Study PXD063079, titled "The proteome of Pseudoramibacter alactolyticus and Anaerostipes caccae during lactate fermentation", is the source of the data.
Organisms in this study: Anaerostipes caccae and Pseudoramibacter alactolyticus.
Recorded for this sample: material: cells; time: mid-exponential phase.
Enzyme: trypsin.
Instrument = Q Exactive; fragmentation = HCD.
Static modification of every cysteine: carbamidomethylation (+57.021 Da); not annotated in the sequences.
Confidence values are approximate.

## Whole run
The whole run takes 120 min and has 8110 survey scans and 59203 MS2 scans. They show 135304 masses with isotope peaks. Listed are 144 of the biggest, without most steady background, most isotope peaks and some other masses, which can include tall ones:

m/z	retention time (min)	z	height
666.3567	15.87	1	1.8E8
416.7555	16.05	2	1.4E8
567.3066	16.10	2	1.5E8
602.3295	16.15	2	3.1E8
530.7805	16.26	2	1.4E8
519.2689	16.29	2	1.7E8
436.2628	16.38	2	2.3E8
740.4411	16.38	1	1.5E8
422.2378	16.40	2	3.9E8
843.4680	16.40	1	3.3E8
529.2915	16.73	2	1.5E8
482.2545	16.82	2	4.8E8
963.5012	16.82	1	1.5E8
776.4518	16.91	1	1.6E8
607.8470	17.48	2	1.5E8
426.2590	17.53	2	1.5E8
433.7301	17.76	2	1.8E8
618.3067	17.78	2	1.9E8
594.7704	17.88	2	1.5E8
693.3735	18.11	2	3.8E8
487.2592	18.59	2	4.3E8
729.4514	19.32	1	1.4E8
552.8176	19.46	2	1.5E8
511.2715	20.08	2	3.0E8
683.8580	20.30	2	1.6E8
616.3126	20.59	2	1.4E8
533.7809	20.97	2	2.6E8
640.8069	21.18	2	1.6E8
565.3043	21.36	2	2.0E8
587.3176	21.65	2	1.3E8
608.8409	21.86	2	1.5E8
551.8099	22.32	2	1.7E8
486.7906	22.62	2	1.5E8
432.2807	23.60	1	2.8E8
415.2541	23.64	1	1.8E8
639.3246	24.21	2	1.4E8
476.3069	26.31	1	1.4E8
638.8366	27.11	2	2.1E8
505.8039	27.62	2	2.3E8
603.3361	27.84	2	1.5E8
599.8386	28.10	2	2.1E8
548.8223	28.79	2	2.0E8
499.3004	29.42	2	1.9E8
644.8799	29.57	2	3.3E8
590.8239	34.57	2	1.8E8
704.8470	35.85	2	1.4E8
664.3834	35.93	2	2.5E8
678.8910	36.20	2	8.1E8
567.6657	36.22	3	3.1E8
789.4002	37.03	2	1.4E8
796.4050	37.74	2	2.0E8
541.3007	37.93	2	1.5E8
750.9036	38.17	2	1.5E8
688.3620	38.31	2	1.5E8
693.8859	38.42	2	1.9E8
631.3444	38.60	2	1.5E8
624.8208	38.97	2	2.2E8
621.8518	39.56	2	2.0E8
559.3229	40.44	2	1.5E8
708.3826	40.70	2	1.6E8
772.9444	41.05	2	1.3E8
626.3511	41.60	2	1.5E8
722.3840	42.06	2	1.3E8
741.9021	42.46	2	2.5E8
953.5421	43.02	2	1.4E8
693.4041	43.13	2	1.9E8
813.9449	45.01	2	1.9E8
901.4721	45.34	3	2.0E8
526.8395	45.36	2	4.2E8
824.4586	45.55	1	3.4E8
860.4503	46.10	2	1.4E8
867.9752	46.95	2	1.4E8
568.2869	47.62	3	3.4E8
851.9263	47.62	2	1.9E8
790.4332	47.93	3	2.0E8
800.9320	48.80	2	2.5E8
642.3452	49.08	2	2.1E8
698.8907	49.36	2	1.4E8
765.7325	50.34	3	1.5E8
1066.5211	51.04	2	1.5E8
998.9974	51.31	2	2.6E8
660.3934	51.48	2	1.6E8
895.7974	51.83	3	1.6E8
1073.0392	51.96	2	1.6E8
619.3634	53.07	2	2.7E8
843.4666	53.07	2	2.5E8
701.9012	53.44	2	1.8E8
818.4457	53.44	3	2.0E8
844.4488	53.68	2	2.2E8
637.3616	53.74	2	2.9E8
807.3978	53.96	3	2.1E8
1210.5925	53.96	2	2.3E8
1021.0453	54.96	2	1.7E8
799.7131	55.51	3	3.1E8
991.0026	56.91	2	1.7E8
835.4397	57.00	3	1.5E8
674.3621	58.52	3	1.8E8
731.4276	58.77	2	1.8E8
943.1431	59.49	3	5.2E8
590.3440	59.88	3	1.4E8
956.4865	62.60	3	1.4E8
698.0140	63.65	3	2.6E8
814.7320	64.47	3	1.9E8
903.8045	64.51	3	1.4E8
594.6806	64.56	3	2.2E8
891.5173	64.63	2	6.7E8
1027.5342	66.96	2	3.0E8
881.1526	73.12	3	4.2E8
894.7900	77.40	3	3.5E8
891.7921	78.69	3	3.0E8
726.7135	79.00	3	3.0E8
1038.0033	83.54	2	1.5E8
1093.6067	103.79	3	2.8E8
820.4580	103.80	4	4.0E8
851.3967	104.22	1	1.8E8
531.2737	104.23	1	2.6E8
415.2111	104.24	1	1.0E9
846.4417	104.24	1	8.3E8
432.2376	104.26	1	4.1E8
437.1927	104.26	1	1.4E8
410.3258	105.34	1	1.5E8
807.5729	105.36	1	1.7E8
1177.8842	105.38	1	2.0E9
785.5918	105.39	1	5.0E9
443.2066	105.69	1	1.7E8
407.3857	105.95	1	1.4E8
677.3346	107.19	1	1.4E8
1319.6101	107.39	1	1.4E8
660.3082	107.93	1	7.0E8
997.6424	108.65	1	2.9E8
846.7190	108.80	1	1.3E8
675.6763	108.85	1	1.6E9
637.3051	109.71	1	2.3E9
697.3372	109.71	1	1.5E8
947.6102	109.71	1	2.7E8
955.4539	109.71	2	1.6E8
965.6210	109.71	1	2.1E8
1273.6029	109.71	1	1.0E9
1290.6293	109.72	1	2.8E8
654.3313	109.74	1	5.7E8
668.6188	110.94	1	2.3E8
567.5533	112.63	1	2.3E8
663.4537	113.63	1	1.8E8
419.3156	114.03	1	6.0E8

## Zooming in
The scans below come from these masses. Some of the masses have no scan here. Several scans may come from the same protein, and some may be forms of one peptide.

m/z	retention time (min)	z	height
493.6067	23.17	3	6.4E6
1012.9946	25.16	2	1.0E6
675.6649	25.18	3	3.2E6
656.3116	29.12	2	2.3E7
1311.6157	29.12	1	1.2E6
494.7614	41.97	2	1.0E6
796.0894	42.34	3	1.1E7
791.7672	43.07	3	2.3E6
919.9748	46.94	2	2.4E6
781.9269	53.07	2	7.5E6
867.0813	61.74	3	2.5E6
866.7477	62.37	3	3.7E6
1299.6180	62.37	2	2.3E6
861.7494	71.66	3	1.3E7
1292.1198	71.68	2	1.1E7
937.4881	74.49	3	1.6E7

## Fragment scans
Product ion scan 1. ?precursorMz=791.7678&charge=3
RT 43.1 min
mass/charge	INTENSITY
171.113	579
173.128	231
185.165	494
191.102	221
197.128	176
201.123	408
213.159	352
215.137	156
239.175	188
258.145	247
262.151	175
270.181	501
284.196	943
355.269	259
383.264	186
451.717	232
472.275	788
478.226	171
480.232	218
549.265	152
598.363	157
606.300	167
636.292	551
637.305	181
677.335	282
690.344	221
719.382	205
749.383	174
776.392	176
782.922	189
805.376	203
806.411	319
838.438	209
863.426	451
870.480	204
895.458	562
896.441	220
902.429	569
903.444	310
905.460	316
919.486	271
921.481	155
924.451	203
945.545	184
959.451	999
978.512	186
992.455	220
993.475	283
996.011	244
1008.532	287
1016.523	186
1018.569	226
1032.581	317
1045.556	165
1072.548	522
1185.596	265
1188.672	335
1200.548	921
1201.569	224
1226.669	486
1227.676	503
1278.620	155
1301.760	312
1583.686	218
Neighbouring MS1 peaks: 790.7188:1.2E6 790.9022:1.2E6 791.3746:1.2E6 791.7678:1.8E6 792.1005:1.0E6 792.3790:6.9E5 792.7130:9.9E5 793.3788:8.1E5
Interpretation: GILVSPTVHGNLLIGPDAM(ox)PVEK (confidence 0.90)
Marked peaks: 171.113: b2 | 258.145: y2-H2O | 284.196: b3 | 355.269: a4 | 383.264: b4 | 451.717: y8^2+ | 472.275: y4 | 480.232: y9^2+ | 606.300: internal-PTVHGN | 690.344: y6 | 805.376: y7 | 895.458: y17-NH3^2+ | 902.429: y8 | 959.451: y9 | 996.011: y19^2+ | 1008.532: y10-CH4SO | 1045.556: y20^2+ | 1072.548: y10 | 1188.672: b12 | 1301.760: b13

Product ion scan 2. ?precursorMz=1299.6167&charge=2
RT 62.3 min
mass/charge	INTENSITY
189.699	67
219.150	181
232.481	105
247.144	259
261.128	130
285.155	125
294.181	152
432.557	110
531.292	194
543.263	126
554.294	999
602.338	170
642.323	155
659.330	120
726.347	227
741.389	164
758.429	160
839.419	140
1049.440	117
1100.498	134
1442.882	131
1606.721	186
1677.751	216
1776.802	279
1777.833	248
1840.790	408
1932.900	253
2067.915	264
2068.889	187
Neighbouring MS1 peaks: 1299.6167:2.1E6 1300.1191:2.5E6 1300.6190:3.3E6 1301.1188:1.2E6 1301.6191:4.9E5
Interpretation: FVVNAAGVYADDIYNM(ox)IGDPYFK (confidence 0.99)
Marked peaks: 219.150: a2 | 247.144: b2 | 261.128: internal-M(ox)I | 285.155: internal-VNA | 294.181: y2 | 531.292: b5 | 554.294: y4 | 602.338: b6 | 642.323: b7-NH3 | 726.347: y6 | 741.389: b8-NH3 | 758.429: b8 | 839.419: y7 | 1100.498: y9 | 1606.721: y13 | 1677.751: y14 | 1776.802: y15-CH4SO | 1840.790: y15 | 1932.900: y17-CH4SO | 2067.915: y18

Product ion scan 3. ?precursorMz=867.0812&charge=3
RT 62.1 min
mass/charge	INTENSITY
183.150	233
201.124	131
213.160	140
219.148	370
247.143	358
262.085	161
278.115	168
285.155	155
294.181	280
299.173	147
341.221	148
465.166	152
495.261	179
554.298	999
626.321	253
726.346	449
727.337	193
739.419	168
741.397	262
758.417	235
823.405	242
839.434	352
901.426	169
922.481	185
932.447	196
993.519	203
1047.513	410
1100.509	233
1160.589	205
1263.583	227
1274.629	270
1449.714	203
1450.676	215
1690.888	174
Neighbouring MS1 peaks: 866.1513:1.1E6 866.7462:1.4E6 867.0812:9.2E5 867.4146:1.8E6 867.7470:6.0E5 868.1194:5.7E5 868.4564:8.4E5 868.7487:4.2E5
Interpretation: FVVNAAGVYADDIYNM(ox)IGDPYFK via the M+1 peak (confidence 0.90)
Marked peaks: 219.148: a2 | 247.143: b2 | 262.085: internal-NM(ox) | 278.115: internal-YN | 285.155: internal-VNA | 294.181: y2 | 299.173: internal-AAGV | 465.166: internal-YADD | 554.298: y4 | 726.346: y6 | 741.397: b8-NH3 | 758.417: b8 | 839.434: y7 | 1100.509: y9 | 1263.583: y10

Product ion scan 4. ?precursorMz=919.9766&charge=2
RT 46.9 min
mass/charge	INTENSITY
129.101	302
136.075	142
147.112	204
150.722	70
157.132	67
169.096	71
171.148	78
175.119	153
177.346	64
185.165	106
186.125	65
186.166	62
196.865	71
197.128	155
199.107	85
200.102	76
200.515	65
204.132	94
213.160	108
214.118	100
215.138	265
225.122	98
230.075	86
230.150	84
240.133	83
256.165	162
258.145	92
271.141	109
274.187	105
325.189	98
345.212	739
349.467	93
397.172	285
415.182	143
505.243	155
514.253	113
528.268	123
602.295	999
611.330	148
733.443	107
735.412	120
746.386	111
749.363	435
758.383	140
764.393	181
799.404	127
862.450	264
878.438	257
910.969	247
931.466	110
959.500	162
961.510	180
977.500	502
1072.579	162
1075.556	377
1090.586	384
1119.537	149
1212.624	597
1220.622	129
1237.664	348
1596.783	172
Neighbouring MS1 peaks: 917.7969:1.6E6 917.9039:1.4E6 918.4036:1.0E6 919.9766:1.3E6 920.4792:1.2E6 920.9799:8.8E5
Interpretation: EIGDLVHNVIFPCPTK (confidence 0.99)
Marked peaks: 129.101: y1-H2O | 147.112: y1 | 185.165: internal-LV-CO | 186.125: internal-NV-CO | 199.107: internal-PT | 213.160: internal-LV | 214.118: internal-NV | 215.138: a2 | 225.122: b2-H2O | 230.150: y2-H2O | 345.212: y3 | 397.172: b4-H2O | 415.182: b4 | 505.243: y4 | 528.268: b5 | 602.295: y5 | 746.386: b7-H2O | 749.363: y6 | 764.393: b7 | 862.450: y7 | 878.438: b8 | 910.969: parent-H2O^2+ | 959.500: b9-H2O | 961.510: y8 | 977.500: b9 | 1072.579: b10-H2O | 1075.556: y9 | 1090.586: b10 | 1212.624: y10 | 1220.622: b11-NH3 | 1237.664: b11

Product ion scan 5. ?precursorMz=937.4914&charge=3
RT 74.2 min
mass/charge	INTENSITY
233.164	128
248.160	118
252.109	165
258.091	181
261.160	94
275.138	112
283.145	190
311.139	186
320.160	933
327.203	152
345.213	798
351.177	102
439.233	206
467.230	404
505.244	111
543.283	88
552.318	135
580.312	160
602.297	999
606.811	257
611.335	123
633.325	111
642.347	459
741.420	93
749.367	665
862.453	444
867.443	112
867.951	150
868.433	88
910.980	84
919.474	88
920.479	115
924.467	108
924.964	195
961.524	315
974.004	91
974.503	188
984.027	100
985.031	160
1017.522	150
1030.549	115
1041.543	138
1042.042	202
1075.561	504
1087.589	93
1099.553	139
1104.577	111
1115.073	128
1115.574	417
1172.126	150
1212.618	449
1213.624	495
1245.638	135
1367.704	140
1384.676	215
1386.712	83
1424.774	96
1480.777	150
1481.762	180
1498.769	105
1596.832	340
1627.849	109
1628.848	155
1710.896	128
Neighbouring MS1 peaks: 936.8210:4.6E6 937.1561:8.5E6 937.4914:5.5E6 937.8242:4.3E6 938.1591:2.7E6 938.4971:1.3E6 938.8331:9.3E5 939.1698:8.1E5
Interpretation: GVYFIFDKEIGDLVHNVIFPCPTK via the M+2 peak (confidence 0.99)
Marked peaks: 233.164: internal-FI-CO | 248.160: y2 | 252.109: internal-HN | 258.091: internal-PC | 261.160: internal-FI | 283.145: internal-YF-CO | 311.139: internal-YF | 320.160: b3 | 327.203: y3-H2O | 345.213: y3 | 351.177: internal-VHN | 439.233: a4 | 467.230: b4 | 505.244: y4 | 552.318: a5 | 580.312: b5 | 602.297: y5 | 606.811: b10^2+ | 749.367: y6 | 862.453: y7 | 867.443: b15^2+ | 867.951: b15^2+ M+1 | 910.980: y16-H2O^2+ | 924.467: b16^2+ | 924.964: b16^2+ M+1 | 961.524: y8 | 974.004: b17^2+ | 974.503: b17^2+ M+1 | 984.027: y17^2+ | 1030.549: b18^2+ | 1041.543: y18^2+ | 1042.042: y18^2+ M+1 | 1075.561: y9 | 1099.553: b9 | 1115.073: y19^2+ | 1115.574: y19^2+ M+1 | 1212.618: b10 | 1213.624: b10 M+1 | 1367.704: y23-NH3^2+ | 1384.676: b12 | 1424.774: y12 | 1596.832: b14

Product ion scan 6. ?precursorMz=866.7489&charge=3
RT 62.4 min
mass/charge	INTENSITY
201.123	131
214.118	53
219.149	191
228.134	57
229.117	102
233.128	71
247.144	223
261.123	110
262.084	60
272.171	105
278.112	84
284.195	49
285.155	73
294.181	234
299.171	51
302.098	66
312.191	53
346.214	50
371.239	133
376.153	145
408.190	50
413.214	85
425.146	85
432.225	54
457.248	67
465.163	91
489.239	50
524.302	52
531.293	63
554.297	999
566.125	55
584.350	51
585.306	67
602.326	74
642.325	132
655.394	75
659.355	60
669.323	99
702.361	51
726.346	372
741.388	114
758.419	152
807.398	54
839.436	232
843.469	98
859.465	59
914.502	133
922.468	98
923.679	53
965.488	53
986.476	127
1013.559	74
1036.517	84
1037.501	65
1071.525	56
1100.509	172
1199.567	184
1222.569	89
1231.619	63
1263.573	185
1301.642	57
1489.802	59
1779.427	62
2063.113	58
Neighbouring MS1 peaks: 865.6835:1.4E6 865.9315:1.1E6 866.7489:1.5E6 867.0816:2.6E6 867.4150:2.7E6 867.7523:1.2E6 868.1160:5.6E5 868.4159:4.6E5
The same neutral mass as scan 2, at another charge and at about the same time. Recurring here: that scan's b5, b6, b8, y2, y4, y6, y7 and y9.
Interpretation: FVVNAAGVYADDIYNM(ox)IGDPYFK (confidence 0.99)
Marked peaks: 201.123: internal-DI-CO | 214.118: internal-VN | 219.149: a2 | 228.134: internal-AGV | 229.117: internal-DI | 233.128: internal-PY-CO | 247.144: b2 | 261.123: internal-PY | 262.084: internal-NM(ox) | 278.112: internal-YN | 285.155: internal-VNA | 294.181: y2 | 299.171: internal-AAGV | 302.098: internal-ADD | 346.214: b3 | 376.153: internal-DPY | 408.190: internal-PYF | 425.146: internal-YNM(ox) | 457.248: y3 | 465.163: internal-YADD | 531.293: b5 | 554.297: y4 | 585.306: b6-NH3 | 602.326: b6 | 642.325: b7-NH3 | 659.355: b7 | 669.323: y5 | 726.346: y6 | 741.388: b8-NH3 | 758.419: b8 | 839.436: y7 | 922.468: y8-CH4SO | 986.476: y8 | 1036.517: y9-CH4SO | 1100.509: y9 | 1199.567: y10-CH4SO | 1222.569: b12 | 1263.573: y10

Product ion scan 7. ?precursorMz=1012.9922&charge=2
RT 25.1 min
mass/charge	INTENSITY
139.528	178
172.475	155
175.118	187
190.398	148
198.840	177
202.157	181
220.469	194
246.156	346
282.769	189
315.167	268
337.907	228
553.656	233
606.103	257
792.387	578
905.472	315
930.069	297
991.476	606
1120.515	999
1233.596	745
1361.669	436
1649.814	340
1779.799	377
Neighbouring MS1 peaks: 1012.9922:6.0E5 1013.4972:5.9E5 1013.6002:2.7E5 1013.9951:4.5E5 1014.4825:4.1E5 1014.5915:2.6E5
Interpretation: KDDGTFKIETTAEDVEAR (confidence 0.90)
Marked peaks: 175.118: y1 | 246.156: y2 | 792.387: b7 | 905.472: b8 | 991.476: y9 | 1120.515: y10 | 1233.596: y11 | 1649.814: y15-NH3

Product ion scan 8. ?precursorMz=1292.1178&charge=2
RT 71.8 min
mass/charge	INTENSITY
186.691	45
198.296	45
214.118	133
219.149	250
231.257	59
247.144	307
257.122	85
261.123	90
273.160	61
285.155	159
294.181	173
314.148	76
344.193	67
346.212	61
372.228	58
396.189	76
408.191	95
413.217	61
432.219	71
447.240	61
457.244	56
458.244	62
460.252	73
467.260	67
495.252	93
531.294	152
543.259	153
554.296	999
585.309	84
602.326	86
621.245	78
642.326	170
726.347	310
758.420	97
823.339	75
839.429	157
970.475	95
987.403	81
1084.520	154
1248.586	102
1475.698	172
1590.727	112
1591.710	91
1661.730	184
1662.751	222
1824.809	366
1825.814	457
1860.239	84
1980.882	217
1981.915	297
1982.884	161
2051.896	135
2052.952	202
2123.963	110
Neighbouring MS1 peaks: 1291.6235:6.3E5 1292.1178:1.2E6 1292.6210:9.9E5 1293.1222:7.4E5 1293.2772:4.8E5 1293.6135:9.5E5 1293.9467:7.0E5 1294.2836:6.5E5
Interpretation: FVVNAAGVYADDIYNMIGDPYFK via the M+1 peak (confidence 0.99)
Marked peaks: 214.118: internal-VN | 219.149: a2 | 247.144: b2 | 257.122: internal-NAA | 261.123: internal-PY | 285.155: internal-VNA | 294.181: y2 | 314.148: internal-NAAG | 346.212: b3 | 408.191: internal-PYF | 457.244: y3 | 460.252: b4 | 531.294: b5 | 554.296: y4 | 585.309: b6-NH3 | 602.326: b6 | 642.326: b7-NH3 | 726.347: y6 | 758.420: b8 | 839.429: y7 | 970.475: y8 | 1084.520: y9 | 1475.698: y12 | 1590.727: y13 | 1661.730: y14 | 1824.809: y15 | 1825.814: y15 M+1 | 1980.882: y17

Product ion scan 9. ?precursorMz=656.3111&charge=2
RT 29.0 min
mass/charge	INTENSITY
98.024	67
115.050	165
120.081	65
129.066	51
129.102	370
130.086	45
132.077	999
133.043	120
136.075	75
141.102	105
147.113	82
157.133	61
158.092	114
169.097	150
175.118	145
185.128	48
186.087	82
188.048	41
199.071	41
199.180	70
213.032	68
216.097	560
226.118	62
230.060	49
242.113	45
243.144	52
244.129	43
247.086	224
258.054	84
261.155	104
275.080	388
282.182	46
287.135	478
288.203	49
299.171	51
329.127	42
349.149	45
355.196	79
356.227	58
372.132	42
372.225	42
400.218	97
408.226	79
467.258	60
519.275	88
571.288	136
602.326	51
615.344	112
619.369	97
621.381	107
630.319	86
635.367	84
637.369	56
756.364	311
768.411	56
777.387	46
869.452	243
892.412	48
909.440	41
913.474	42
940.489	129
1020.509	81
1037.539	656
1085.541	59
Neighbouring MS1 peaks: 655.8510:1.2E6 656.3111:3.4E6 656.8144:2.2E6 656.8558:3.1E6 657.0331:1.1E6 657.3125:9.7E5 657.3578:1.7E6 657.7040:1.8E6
Interpretation: NCPALGQYFNK (confidence 0.99)
Marked peaks: 120.081: imm F | 129.102: y1-H2O | 130.086: y1-NH3 | 133.043: imm C(cam) | 136.075: imm Y | 147.113: y1 | 243.144: y2-H2O | 244.129: y2-NH3 | 247.086: a2 | 258.054: b2-NH3 | 261.155: y2 | 275.080: b2 | 282.182: internal-PAL | 299.171: internal-LGQ | 329.127: internal-CPA | 349.149: internal-GQY | 372.132: b3 | 408.226: y3 | 467.258: internal-PALGQ | 519.275: y9^2+ | 571.288: y4 | 756.364: y6 | 869.452: y7 | 940.489: y8 | 1020.509: y9-NH3 | 1037.539: y9

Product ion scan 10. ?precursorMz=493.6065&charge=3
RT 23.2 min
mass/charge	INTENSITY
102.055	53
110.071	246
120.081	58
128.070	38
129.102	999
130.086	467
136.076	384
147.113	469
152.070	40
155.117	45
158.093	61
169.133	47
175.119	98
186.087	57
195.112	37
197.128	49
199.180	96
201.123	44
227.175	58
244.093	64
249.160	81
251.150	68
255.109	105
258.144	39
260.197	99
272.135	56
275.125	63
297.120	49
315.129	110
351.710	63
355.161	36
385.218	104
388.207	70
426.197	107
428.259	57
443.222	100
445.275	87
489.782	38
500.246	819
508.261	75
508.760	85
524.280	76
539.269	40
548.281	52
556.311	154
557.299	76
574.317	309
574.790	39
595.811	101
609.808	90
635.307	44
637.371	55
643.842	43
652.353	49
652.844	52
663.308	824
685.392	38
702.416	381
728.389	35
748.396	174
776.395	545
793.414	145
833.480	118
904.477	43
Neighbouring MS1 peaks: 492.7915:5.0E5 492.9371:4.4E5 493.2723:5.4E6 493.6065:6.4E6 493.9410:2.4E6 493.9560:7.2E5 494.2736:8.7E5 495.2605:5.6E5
Interpretation: DRLDYIKENALK via the M+1 peak (confidence 0.99)
Marked peaks: 102.055: imm E | 129.102: y1-H2O | 130.086: y1-NH3 | 136.076: imm Y | 147.113: y1 | 158.093: internal-NA-CO | 186.087: internal-NA | 244.093: internal-EN | 255.109: b2-NH3 | 258.144: internal-KE | 260.197: y2 | 272.135: b2 | 297.120: internal-ENA-H2O | 315.129: internal-ENA | 351.710: y6^2+ | 385.218: b3 | 443.222: internal-KENA | 445.275: y4 | 489.782: y8^2+ | 500.246: b4 | 508.261: b8-H2O^2+ | 508.760: b8-NH3^2+ | 548.281: internal-RLDY | 556.311: y5-H2O | 574.317: y5 | 609.808: b10^2+ | 663.308: b5 | 685.392: y6-NH3 | 702.416: y6 | 748.396: a6 | 776.395: b6 | 904.477: b7

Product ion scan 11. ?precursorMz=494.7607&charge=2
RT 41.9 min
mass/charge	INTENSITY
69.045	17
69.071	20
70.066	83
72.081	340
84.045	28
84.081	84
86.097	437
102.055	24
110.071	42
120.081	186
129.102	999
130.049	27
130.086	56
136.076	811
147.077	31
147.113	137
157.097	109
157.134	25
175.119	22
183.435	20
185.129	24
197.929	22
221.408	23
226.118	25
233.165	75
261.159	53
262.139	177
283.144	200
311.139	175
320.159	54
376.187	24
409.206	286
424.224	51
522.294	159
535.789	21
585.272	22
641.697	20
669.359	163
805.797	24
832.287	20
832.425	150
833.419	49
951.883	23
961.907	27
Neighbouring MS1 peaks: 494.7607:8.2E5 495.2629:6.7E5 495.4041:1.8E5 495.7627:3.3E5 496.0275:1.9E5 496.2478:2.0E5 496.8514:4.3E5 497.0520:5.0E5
Interpretation: GVYFIFDK (confidence 0.99)
Marked peaks: 72.081: imm V | 84.081: imm K-NH3 | 86.097: imm L/I | 120.081: imm F | 129.102: a2 | 130.086: y1-NH3 | 136.076: imm Y | 147.113: y1 | 157.097: b2 | 233.165: internal-FI-CO | 261.159: internal-FI | 262.139: y2 | 283.144: internal-YF-CO | 311.139: internal-YF | 320.159: b3 | 376.187: internal-IFD | 409.206: y3 | 424.224: internal-YFI | 522.294: y4 | 669.359: y5 | 832.425: y6

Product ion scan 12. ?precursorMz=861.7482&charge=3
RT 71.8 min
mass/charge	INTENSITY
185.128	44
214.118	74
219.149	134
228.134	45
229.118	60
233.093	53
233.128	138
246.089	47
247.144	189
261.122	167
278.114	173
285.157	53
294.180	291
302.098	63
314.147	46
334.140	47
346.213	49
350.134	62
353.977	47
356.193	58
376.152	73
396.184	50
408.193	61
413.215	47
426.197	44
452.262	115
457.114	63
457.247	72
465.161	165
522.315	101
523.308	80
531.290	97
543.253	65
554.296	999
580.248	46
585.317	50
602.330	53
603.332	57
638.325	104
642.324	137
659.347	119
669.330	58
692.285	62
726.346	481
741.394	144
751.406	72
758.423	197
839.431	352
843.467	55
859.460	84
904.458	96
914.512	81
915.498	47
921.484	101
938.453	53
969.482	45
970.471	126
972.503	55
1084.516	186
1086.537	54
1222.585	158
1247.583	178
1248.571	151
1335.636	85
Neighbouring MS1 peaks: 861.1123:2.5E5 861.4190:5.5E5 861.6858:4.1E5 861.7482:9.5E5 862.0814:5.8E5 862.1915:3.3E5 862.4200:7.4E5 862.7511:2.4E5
Interpretation: FVVNAAGVYADDIYNMIGDPYFK via the M+1 peak (confidence 0.99)
Marked peaks: 214.118: internal-VN | 219.149: a2 | 228.134: internal-AGV | 229.118: internal-DI | 233.128: internal-PY-CO | 246.089: internal-NM | 247.144: b2 | 261.122: internal-PY | 278.114: internal-YN | 285.157: internal-VNA | 294.180: y2 | 302.098: internal-ADD | 314.147: internal-NAAG | 346.213: b3 | 350.134: internal-YAD | 356.193: internal-VNAA | 376.152: internal-DPY | 408.193: internal-PYF | 457.247: y3 | 465.161: internal-YADD | 531.290: b5 | 554.296: y4 | 602.330: b6 | 603.332: b6 M+1 | 642.324: b7-NH3 | 659.347: b7 | 669.330: y5 | 726.346: y6 | 741.394: b8-NH3 | 758.423: b8 | 839.431: y7 | 904.458: b9-NH3 | 921.484: b9 | 970.471: y8 | 1084.516: y9 | 1222.585: b12 | 1247.583: y10 | 1335.636: b13

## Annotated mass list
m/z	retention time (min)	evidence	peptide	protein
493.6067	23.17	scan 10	DRLDYIKENALK via the M+1 peak	FAD dependent oxidoreductase (E6MJW3)
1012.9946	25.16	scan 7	KDDGTFKIETTAEDVEAR	FAD dependent oxidoreductase (E6MJW3)
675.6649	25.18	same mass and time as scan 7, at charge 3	KDDGTFKIETTAEDVEAR	FAD dependent oxidoreductase (E6MJW3)
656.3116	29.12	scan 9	NCPALGQYFNK	FAD dependent oxidoreductase (E6MJW3)
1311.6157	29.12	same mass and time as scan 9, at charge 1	NCPALGQYFNK	FAD dependent oxidoreductase (E6MJW3)
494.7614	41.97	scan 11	GVYFIFDK	FAD dependent oxidoreductase (E6MJW3)
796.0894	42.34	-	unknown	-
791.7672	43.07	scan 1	GILVSPTVHGNLLIGPDAM(ox)PVEK	FAD dependent oxidoreductase (E6MJW3)
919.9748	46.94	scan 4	EIGDLVHNVIFPCPTK	FAD dependent oxidoreductase (E6MJW3)
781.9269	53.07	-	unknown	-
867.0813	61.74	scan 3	FVVNAAGVYADDIYNM(ox)IGDPYFK via the M+1 peak	FAD dependent oxidoreductase (E6MJW3)
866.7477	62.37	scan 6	FVVNAAGVYADDIYNM(ox)IGDPYFK	FAD dependent oxidoreductase (E6MJW3)
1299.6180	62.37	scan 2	FVVNAAGVYADDIYNM(ox)IGDPYFK	FAD dependent oxidoreductase (E6MJW3)
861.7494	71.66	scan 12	FVVNAAGVYADDIYNMIGDPYFK via the M+1 peak	FAD dependent oxidoreductase (E6MJW3)
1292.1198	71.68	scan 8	FVVNAAGVYADDIYNMIGDPYFK via the M+1 peak	FAD dependent oxidoreductase (E6MJW3)
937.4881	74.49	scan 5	GVYFIFDKEIGDLVHNVIFPCPTK via the M+2 peak	FAD dependent oxidoreductase (E6MJW3)

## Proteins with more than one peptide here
- Scans 1, 2, 3, 4, 5, 6, 7, 8, 9, 10, 11 and 12: 8 peptides of FAD dependent oxidoreductase (HMP0721_2298, E6MJW3). These scans cover residues 199-239, 245-268, 272-294 and 302-324 of its 514 residues.